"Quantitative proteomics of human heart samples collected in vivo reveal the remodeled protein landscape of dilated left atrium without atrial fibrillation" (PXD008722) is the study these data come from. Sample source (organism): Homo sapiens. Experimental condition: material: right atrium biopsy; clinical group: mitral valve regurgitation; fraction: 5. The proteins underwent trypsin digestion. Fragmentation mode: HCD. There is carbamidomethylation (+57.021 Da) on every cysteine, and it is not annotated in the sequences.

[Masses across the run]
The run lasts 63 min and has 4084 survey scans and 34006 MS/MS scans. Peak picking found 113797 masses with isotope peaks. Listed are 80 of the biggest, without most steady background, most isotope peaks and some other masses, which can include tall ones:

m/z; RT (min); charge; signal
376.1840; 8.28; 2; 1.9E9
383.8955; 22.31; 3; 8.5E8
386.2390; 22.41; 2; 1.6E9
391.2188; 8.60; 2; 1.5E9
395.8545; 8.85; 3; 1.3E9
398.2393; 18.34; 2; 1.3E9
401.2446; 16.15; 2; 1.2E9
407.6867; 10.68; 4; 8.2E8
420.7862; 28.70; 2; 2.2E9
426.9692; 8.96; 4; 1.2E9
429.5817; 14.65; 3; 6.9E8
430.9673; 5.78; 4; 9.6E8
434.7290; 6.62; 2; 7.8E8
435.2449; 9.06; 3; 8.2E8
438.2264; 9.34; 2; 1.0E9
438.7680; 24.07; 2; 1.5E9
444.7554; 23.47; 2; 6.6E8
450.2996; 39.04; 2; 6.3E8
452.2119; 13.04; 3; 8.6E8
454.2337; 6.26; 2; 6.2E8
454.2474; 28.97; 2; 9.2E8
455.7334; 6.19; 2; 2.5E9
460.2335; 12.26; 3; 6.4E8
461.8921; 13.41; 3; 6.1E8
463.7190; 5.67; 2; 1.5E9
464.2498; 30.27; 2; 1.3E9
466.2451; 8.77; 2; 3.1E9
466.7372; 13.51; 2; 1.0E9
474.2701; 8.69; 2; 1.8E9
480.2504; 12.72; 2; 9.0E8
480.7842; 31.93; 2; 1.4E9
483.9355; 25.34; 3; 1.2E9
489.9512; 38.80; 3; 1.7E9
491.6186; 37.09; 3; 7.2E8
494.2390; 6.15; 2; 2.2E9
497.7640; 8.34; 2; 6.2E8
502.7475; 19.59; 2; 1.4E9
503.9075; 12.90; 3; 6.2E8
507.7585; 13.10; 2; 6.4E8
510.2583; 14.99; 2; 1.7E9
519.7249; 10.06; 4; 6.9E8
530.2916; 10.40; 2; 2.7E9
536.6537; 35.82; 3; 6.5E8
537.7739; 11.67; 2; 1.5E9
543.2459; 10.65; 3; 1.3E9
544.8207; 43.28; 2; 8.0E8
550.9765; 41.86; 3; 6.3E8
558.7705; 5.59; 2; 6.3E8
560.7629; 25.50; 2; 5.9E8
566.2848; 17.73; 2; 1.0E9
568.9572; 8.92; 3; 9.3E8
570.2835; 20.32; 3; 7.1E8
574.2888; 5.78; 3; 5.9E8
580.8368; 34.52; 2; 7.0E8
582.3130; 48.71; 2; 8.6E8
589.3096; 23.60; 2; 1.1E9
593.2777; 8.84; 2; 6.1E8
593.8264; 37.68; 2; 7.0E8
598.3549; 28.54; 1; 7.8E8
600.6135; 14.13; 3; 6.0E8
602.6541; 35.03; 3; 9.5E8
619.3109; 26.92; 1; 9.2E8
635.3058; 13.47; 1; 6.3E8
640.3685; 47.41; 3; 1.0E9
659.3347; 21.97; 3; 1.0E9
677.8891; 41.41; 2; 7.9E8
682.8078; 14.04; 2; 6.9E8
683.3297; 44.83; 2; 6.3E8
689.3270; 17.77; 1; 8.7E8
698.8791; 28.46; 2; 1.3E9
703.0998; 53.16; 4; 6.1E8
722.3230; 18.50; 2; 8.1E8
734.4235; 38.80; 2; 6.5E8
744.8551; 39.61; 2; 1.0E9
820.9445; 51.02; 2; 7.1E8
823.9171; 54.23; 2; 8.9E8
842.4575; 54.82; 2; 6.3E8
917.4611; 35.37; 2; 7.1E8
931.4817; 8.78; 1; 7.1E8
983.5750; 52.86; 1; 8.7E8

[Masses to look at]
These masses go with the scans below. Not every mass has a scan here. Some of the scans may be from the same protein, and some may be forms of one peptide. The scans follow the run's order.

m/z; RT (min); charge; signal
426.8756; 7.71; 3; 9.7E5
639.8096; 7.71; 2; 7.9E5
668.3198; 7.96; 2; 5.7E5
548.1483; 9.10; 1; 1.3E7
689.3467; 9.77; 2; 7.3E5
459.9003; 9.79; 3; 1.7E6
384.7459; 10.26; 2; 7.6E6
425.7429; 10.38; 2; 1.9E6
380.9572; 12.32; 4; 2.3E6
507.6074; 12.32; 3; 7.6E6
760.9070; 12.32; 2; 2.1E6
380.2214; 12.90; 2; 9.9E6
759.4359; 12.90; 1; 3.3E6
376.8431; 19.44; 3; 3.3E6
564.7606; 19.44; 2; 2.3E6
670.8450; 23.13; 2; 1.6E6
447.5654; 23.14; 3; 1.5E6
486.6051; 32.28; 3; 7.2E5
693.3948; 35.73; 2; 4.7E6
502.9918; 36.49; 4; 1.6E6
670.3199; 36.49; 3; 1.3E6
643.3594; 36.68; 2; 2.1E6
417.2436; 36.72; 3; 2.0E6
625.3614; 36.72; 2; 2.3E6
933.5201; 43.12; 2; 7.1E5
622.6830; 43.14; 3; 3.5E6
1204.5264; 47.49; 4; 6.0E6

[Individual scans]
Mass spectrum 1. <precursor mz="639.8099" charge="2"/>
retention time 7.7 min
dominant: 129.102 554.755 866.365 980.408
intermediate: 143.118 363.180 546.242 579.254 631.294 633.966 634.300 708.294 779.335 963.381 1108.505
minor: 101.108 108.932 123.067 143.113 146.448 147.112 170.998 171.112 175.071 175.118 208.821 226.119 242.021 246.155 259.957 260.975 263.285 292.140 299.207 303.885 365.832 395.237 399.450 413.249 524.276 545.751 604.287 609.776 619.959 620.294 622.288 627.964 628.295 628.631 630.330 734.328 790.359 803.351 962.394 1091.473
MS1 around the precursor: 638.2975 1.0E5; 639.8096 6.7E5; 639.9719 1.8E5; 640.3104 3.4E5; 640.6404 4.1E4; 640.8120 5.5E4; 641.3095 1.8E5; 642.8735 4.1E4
Peptide call: AVKNSAESEGMR
Conf.: confident, 99%
Marked peaks: 980.408 y9, 554.755 y10++, 866.365 y8, 1108.505 y10, 143.118 a2, 779.335 y7, 579.254 y5, 631.294 precursor-NH3++, 708.294 y6, 963.381 y9-NH3, 546.242 y10-NH3++, 363.180 y3, 171.112 b2, 175.118 y1, 413.249 b4, 962.394 y9-H2O, 604.287 y11++, 299.207 b3, 1091.473 y10-NH3, 395.237 b4-H2O, 101.108 immonium K, 545.751 y10-H2O++

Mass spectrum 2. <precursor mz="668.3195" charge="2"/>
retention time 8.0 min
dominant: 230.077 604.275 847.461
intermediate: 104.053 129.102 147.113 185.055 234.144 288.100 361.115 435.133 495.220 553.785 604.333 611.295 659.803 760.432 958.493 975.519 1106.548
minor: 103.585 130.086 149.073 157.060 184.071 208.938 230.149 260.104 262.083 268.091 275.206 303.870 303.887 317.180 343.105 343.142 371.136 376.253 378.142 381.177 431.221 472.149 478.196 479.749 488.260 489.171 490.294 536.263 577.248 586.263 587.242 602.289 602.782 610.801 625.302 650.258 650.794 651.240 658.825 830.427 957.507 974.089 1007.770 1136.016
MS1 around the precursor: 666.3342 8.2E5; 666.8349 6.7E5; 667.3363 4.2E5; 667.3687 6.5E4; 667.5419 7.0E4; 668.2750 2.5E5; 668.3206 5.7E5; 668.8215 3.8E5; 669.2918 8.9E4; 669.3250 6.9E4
Peptide call: NN[Deamidated]MQSGVNNTKK
Conf.: tentative, 55%
Other candidates: N[Deamidated]NMQSGVNNTKK [tentative, 45%]
Marked peaks for the first candidate: 847.461 y8, 230.077 b2, 760.432 y7, 129.102 y1-H2O, 975.519 y9, 958.493 y9-NH3, 147.113 y1, 553.785 y10++, 104.053 immonium M, 361.115 b3, 604.333 y5, 611.295 y11++, 659.803 precursor-NH3++, 1106.548 y10, 479.749 y9-NH3++, 260.104 internal-MQ, 275.206 y2, 957.507 y9-H2O, 830.427 y8-NH3, 130.086 y1-NH3, 489.171 b4, 586.263 b11-H2O++, 376.253 y3, 602.782 y11-NH3++, 488.260 y9++, 230.149 internal-TK, 490.294 y4, 343.105 b3-H2O, 472.149 b4-NH3, 602.289 y11-H2O++

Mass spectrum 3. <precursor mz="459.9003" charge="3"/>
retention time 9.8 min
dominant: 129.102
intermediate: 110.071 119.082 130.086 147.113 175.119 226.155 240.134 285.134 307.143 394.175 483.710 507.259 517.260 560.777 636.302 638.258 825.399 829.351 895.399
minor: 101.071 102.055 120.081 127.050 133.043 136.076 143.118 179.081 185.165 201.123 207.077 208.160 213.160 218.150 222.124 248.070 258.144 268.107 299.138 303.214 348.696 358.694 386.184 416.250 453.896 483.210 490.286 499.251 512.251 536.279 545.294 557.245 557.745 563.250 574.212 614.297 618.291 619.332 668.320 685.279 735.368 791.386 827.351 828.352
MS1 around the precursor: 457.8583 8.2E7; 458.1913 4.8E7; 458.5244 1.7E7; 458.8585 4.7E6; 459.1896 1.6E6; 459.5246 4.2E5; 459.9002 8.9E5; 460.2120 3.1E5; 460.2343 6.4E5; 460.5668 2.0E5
Peptide call: EKPKCVEISCK
Conf.: confident, 99%
Marked peaks: 129.102 y1-H2O, 560.777 y9++, 147.113 y1, 240.134 b2-H2O, 394.175 y3, 895.399 y7, 507.259 y4, 636.302 y5, 130.086 y1-NH3, 307.143 y2, 133.043 immonium C(cam), 258.144 b2, 102.055 a1, 735.368 y6, 618.291 y5-H2O, 512.251 y8++, 386.184 internal-PKC, 536.279 b9++, 614.297 internal-PKCVE, 453.896 precursor-H2O+++

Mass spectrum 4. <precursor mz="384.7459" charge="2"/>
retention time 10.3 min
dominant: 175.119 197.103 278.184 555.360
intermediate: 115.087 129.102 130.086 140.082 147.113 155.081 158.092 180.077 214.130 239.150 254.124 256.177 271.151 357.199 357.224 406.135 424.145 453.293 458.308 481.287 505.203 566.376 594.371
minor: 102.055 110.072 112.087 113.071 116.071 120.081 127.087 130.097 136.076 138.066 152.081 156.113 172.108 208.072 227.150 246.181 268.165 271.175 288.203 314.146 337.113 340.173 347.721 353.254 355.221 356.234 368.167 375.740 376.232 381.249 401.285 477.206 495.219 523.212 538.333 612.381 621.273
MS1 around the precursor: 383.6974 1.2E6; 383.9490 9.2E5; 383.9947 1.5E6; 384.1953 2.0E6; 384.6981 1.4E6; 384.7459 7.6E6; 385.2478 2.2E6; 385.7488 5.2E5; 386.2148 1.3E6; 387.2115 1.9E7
Peptide call: GRPGIIR
Conf.: fairly confident, 90%
Marked peaks: 555.360 y5, 197.103 b2-NH3, 175.119 y1, 278.184 y5++, 481.287 b5, 214.130 b2, 566.376 a6, 594.371 b6, 453.293 a5, 458.308 y4, 158.092 y1-NH3, 155.081 internal-PG, 268.165 internal-PGI, 271.175 y2-NH3, 112.087 immonium R-NH3, 538.333 y5-NH3, 347.721 y6-NH3++, 356.234 y6++, 401.285 y3, 288.203 y2, 127.087 internal-PG-CO, 376.232 precursor-NH3++, 381.249 internal-PGII, 375.740 precursor-H2O++

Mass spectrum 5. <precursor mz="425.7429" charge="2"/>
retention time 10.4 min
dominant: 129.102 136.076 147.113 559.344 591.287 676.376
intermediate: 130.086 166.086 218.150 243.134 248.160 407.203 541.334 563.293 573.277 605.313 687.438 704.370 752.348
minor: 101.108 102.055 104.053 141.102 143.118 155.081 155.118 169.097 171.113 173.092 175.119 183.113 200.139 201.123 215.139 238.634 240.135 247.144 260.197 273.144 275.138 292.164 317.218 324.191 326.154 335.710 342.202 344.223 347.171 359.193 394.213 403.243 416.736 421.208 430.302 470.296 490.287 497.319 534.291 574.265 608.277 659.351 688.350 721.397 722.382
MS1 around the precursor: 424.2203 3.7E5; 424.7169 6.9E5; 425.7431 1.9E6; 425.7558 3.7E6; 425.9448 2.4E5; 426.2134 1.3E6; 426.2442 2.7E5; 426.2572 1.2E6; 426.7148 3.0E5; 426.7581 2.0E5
Peptide call: RYSPSLK
Conf.: fairly confident, 85%
Other candidates: something unlisted [doubtful, 15%]
Marked peaks: 129.102 y1-H2O, 136.076 immonium Y, 147.113 y1, 591.287 b5, 676.376 a6, 130.086 y1-NH3, 704.370 b6, 573.277 b5-H2O, 563.293 a5, 407.203 b3, 260.197 y2, 416.736 precursor-H2O++, 101.108 immonium K, 574.265 b5-NH3
Probably co-isolated: YKELVAK, charge 2, m/z 425.76; its peaks: 218.150 y2, 292.164 b2, 317.218 y3, 421.208 b3, 430.302 y4, 534.291 b4, 559.344 y5, 687.438 y6

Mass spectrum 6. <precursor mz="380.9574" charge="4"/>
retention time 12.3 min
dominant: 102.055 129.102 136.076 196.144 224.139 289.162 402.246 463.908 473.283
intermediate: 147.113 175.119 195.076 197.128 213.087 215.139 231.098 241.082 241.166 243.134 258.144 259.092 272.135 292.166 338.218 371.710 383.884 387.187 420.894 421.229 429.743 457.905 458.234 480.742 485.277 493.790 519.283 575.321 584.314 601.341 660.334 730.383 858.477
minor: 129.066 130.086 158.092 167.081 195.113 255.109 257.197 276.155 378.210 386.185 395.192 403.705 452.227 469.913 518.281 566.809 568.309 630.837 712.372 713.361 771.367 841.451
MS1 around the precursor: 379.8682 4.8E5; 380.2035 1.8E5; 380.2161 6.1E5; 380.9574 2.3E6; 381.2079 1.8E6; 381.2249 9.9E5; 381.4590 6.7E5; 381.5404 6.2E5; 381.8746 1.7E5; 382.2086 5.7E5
Peptide call: LEEYKKEQAINR
Conf.: confident, 99%
Marked peaks: 289.162 y2, 473.283 y4, 402.246 y3, 136.076 immonium Y, 102.055 immonium E, 730.383 y6, 858.477 y7, 575.321 y9++, 175.119 y1, 493.790 y8++, 231.098 internal-EE-CO, 215.139 a2, 421.229 y7-NH3++, 272.135 y2-NH3, 601.341 y5, 429.743 y7++, 243.134 b2, 383.884 y9+++, 292.166 internal-YK, 241.082 internal-EE-H2O, 584.314 y5-NH3, 258.144 internal-KE, 259.092 internal-EE, 485.277 y8-NH3++, 469.913 y11+++, 630.837 y10-H2O++, 452.227 b7-NH3++, 158.092 y1-NH3, 566.809 y9-NH3++, 257.197 internal-KK, 841.451 y7-NH3, 713.361 y6-NH3, 712.372 y6-H2O

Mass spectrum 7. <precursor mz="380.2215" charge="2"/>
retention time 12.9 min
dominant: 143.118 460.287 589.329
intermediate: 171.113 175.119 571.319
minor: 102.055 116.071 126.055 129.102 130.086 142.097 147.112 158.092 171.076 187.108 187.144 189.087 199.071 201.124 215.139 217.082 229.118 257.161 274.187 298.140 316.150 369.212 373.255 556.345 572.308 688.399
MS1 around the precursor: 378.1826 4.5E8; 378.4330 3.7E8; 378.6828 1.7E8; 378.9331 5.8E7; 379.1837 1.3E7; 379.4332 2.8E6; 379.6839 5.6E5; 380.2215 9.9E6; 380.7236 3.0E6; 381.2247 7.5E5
Peptide call: AVESVVR
Conf.: confident, 99%
Marked peaks: 589.329 y5, 143.118 a2, 460.287 y4, 171.113 b2, 175.119 y1, 571.319 y5-H2O, 274.187 y2, 257.161 y2-NH3, 373.255 y3, 688.399 y6, 102.055 immonium E, 298.140 internal-VES-H2O, 316.150 internal-VES, 572.308 y5-NH3, 201.124 internal-VE-CO, 199.071 internal-ES-H2O, 217.082 internal-ES, 229.118 internal-VE, 158.092 y1-NH3, 189.087 internal-ES-CO, 187.108 internal-SV

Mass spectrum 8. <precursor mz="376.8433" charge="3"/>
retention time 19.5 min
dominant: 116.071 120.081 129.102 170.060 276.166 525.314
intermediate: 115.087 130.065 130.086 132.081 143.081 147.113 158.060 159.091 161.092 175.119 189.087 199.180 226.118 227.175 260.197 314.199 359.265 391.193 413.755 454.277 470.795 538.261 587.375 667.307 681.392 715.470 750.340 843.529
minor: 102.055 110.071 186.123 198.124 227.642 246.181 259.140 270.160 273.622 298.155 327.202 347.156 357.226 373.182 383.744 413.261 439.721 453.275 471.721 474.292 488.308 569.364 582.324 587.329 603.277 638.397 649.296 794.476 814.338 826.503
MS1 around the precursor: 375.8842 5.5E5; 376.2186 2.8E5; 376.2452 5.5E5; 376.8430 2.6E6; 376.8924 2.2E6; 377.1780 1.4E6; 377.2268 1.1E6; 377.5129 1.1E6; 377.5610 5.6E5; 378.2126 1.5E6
Peptide call: WKM[Oxidation]EFDTR
Conf.: confident, 99%
Marked peaks: 276.166 y2, 120.081 immonium F, 391.193 y3, 159.091 immonium W, 750.340 y6-CH4SO, 175.119 y1, 667.307 y5, 538.261 y4, 439.721 y7-CH4SO++, 814.338 y6, 102.055 immonium E, 649.296 y5-H2O, 298.155 b2-NH3, 471.721 y7++, 259.140 y2-NH3, 373.182 y3-H2O
Probably co-isolated: STPQKLDVIK, charge 3, m/z 376.89; its peaks: 147.113 y1, 189.087 b2, 260.197 y2, 359.265 y3, 474.292 y4, 587.375 y5, 715.470 y6, 843.529 y7

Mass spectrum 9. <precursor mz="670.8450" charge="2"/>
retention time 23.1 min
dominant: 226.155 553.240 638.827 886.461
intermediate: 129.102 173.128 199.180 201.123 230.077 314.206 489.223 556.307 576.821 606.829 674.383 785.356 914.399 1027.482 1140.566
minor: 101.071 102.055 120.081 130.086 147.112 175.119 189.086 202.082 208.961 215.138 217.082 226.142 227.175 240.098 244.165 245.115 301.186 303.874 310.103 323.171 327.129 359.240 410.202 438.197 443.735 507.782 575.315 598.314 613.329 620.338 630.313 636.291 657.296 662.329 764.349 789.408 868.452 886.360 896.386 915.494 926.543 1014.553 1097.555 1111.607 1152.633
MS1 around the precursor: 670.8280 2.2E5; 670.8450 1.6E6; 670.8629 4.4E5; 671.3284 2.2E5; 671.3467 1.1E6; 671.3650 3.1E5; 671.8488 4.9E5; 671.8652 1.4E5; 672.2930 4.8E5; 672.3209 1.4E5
Peptide call: DNPKPN[Deamidated]VSEALR
Conf.: confident, 99%
Marked peaks: 886.461 y8, 230.077 b2, 674.383 y6, 556.307 y10++, 1111.607 y10, 175.119 y1, 613.329 y11++, 507.782 y9++, 1014.553 y9, 662.329 precursor-NH3++, 443.735 y8++, 310.103 b3-NH3, 438.197 b4-NH3, 575.315 y5, 789.408 y7, 102.055 immonium E, 327.129 b3, 359.240 y3, 202.082 a2, 868.452 y8-H2O

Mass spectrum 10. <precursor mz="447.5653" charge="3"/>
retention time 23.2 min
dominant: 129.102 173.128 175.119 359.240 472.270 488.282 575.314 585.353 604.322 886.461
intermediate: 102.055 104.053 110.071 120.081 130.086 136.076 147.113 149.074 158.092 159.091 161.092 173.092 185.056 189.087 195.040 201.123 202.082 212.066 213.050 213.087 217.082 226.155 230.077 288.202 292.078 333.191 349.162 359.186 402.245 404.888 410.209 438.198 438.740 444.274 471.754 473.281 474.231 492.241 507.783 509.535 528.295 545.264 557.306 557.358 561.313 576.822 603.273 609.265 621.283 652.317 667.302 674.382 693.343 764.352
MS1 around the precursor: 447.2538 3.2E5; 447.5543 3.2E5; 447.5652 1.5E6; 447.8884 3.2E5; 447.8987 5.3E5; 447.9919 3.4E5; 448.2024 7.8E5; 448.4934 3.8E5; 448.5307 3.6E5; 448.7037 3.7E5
Same neutral mass as scan 9, in a different charge state and at about the same time. Recurring here: that scan's b2, y1, y3, y5, y6, y8 and y9++.
Peptide call: DNPKPN[Deamidated]VSEALR
Conf.: confident, 98%
Marked peaks: 886.461 y8, 575.314 y5, 604.322 y11-H2O++, 359.240 y3, 175.119 y1, 488.282 y4, 102.055 immonium E, 667.302 b6, 230.077 b2, 674.382 y6, 557.306 y5-H2O, 288.202 y2, 213.050 b2-NH3, 212.066 b2-H2O, 438.198 b4-NH3, 158.092 y1-NH3, 202.082 a2, 507.783 y9++

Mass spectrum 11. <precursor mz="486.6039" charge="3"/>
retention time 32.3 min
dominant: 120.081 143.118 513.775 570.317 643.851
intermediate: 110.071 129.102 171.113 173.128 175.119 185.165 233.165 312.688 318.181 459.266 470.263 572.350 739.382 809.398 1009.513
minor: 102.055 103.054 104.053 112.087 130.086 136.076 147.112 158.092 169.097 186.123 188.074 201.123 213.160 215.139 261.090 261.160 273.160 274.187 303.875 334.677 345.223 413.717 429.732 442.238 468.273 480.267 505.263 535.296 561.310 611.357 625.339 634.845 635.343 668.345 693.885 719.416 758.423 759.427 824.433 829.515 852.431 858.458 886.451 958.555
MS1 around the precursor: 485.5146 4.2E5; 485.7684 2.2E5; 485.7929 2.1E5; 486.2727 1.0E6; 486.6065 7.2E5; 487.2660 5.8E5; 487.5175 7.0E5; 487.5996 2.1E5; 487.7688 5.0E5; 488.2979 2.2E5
Peptide call: APSRGGVNFLNVAR
Conf.: confident, 99%
Marked peaks: 120.081 immonium F, 175.119 y1, 459.266 y4, 739.382 b8, 572.350 y5, 886.451 b9, 858.458 a9, 693.885 y13++, 442.238 y4-NH3, 345.223 y3, 719.416 y6, 158.092 y1-NH3, 625.339 b7, 112.087 immonium R-NH3, 169.097 b2

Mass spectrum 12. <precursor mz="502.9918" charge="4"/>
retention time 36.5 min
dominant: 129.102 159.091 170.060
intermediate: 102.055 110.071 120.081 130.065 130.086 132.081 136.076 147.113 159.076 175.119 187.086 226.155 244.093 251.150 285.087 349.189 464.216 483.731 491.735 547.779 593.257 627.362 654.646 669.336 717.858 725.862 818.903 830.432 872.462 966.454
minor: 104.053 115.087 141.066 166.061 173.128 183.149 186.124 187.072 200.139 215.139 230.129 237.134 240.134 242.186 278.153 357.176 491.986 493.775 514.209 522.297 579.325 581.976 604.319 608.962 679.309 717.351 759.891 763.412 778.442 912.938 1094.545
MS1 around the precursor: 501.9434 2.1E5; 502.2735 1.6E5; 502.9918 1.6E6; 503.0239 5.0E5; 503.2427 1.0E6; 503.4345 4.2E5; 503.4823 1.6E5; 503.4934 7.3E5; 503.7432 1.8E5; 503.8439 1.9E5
Peptide call: WDAWNELKGTSKEDAMK
Conf.: confident, 99%
Marked peaks: 129.102 y1-H2O, 159.091 immonium W, 147.113 y1, 725.862 y13++, 966.454 y9, 130.086 y1-NH3, 593.257 y5, 102.055 immonium E, 547.779 y10++, 818.903 y14++, 349.189 y3, 483.731 y9++, 464.216 y4, 104.053 immonium M, 717.351 y13-NH3++, 1094.545 y10, 278.153 y2, 357.176 internal-NEL, 604.319 y11++

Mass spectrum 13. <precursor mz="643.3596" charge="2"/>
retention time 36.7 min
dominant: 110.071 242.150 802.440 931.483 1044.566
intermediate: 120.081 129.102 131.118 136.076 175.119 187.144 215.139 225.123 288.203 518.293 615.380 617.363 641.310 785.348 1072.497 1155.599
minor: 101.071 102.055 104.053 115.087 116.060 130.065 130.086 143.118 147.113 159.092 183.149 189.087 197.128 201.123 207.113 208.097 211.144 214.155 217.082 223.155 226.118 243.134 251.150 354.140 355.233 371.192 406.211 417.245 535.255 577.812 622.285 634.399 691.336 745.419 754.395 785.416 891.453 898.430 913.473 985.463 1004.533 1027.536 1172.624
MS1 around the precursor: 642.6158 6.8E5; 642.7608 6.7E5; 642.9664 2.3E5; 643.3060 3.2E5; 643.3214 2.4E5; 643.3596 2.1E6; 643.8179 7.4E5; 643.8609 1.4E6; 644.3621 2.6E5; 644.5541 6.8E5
Peptide call: LQLEGQVTELR
Conf.: confident, 99%
Marked peaks: 1044.566 y9, 242.150 b2, 931.483 y8, 802.440 y7, 225.123 b2-NH3, 215.139 internal-LE-CO, 175.119 y1, 518.293 y4, 617.363 y5, 288.203 y2, 1155.599 y10-NH3, 577.812 y10-H2O++, 355.233 b3, 102.055 immonium E, 745.419 y6, 214.155 a2, 243.134 internal-LE, 101.071 immonium Q, 913.473 y8-H2O, 201.123 internal-VT, 371.192 internal-QLE, 417.245 y3, 785.416 y7-NH3, 1027.536 y9-NH3, 1172.624 y10

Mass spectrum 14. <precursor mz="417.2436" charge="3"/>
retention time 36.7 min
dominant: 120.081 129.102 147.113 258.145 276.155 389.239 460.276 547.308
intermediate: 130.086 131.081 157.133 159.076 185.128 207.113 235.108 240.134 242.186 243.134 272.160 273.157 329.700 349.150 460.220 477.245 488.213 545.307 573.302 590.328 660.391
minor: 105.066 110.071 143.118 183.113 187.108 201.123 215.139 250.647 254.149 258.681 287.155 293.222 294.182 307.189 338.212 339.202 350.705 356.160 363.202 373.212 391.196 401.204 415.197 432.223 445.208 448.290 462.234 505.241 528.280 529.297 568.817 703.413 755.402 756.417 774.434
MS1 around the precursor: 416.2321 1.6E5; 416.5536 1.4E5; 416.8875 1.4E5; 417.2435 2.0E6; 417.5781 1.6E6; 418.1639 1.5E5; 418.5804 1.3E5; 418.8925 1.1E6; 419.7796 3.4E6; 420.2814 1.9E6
Peptide call: LKSFNLSALEK
Conf.: confident, 99%
Marked peaks: 547.308 y5, 129.102 y1-H2O, 460.276 y4, 258.145 y2-H2O, 276.155 y2, 389.239 y3, 147.113 y1, 120.081 immonium F, 207.113 internal-SF-CO, 590.328 b5, 130.086 y1-NH3, 573.302 b5-NH3, 272.160 internal-LSA, 157.133 internal-AL-CO, 660.391 y6, 185.128 internal-AL, 159.076 internal-SA, 243.134 internal-LE, 131.081 internal-SA-CO, 242.186 b2, 235.108 internal-SF, 349.150 internal-SFN, 477.245 internal-KSFN, 287.155 b5-NH3++, 215.139 internal-LE-CO, 703.413 b6, 401.204 internal-SALE, 774.434 y7, 183.113 internal-LS-H2O, 529.297 y5-H2O, 462.234 internal-SFNL, 568.817 y10++, 756.417 y7-H2O, 363.202 internal-KSF, 201.123 internal-LS, 254.149 internal-LSA-H2O

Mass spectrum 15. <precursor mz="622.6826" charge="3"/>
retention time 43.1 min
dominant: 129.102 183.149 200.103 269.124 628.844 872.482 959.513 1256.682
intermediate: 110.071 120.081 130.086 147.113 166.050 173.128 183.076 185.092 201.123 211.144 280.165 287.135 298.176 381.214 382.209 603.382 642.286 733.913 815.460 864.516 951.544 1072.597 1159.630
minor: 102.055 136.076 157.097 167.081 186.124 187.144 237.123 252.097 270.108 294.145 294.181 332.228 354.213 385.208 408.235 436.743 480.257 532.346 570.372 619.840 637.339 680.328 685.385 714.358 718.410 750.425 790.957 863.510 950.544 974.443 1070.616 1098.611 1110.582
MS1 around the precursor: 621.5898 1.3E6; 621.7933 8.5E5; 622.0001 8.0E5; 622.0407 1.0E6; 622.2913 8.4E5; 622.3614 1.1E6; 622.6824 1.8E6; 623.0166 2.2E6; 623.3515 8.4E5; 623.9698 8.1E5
Peptide call: AQSLPLPSLSGPDASLGKK
Conf.: confident, 99%
Marked peaks: 628.844 y13++, 1256.682 y13, 200.103 b2, 959.513 y10, 129.102 y1-H2O, 183.149 internal-LP-CO, 269.124 b3-H2O, 872.482 y9, 183.076 b2-NH3, 211.144 internal-LP, 287.135 b3, 733.913 y15++, 815.460 y8, 298.176 internal-SLP, 147.113 y1, 603.382 y6, 1159.630 y12, 280.165 internal-SLP-H2O, 185.092 internal-PS, 1072.597 y11, 173.128 internal-SL-CO, 201.123 internal-SL, 382.209 b4-H2O, 130.086 y1-NH3, 408.235 y8++, 167.081 internal-PS-H2O, 619.840 y13-H2O++, 685.385 y14++, 385.208 internal-PSLS, 332.228 y3, 270.108 b3-NH3, 532.346 y5, 436.743 y9++, 186.124 internal-GK, 157.097 internal-PS-CO, 480.257 y10++, 718.410 y7

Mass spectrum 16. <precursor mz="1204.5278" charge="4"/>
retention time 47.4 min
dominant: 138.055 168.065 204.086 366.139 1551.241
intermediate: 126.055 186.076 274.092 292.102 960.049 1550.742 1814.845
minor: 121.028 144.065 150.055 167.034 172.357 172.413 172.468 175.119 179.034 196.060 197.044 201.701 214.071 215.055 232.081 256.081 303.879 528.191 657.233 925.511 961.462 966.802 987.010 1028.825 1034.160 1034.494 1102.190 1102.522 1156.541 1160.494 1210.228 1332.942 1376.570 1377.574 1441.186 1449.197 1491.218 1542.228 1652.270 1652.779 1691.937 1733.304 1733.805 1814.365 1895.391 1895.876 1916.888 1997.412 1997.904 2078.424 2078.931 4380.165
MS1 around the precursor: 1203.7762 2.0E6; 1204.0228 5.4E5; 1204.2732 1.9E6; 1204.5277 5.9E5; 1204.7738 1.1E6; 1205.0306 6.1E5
Peptide call: not identified

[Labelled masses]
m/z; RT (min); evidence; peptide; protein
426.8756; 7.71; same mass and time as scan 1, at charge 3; AVKNSAESEGMR; XPNPEP1
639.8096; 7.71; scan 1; AVKNSAESEGMR; XPNPEP1
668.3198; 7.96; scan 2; NN[Deamidated]MQSGVNNTKK (site uncertain); NDUFS4
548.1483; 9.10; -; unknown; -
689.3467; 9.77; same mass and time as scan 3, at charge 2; EKPKCVEISCK; CFH
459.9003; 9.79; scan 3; EKPKCVEISCK; CFH
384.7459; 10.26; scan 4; GRPGIIR; -
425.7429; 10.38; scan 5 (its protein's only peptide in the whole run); RYSPSLK; IGHV2-5 (rests on one peptide)
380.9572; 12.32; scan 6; LEEYKKEQAINR; SMIM20
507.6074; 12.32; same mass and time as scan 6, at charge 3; LEEYKKEQAINR; SMIM20
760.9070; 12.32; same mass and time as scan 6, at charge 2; LEEYKKEQAINR; SMIM20
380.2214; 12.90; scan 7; AVESVVR; SYNM (or a close relative)
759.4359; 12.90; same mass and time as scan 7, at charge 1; AVESVVR; SYNM (or a close relative)
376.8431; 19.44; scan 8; WKM[Oxidation]EFDTR; NDUFS4
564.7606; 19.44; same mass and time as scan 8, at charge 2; WKM[Oxidation]EFDTR; NDUFS4
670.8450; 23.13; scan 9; DNPKPN[Deamidated]VSEALR; KGD4
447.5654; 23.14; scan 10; DNPKPN[Deamidated]VSEALR; KGD4
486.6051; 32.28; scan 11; APSRGGVNFLNVAR; CALCOCO1
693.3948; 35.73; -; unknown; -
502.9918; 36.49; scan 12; WDAWNELKGTSKEDAMK; DBI
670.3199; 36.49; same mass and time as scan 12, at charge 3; WDAWNELKGTSKEDAMK; DBI
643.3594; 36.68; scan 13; LQLEGQVTELR; CALCOCO1
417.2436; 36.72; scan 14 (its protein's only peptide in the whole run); LKSFNLSALEK; APEH (rests on one peptide)
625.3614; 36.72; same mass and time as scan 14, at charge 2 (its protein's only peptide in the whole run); LKSFNLSALEK; APEH (rests on one peptide)
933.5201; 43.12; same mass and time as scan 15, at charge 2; AQSLPLPSLSGPDASLGKK; SPTB
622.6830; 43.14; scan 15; AQSLPLPSLSGPDASLGKK; SPTB
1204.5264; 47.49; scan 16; unknown; -

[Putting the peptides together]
- Scans 2 and 8: 2 peptides of NADH dehydrogenase [ubiquinone] iron-sulfur protein 4, mitochondrial (NDUFS4, O43181). These scans cover residues 85-104 of its 175 residues.
- Scans 11 and 13: 2 peptides of Calcium-binding and coiled-coil domain-containing protein 1 (CALCOCO1, Q9P1Z2). These scans cover residues 9-22 and 168-178 of its 691 residues.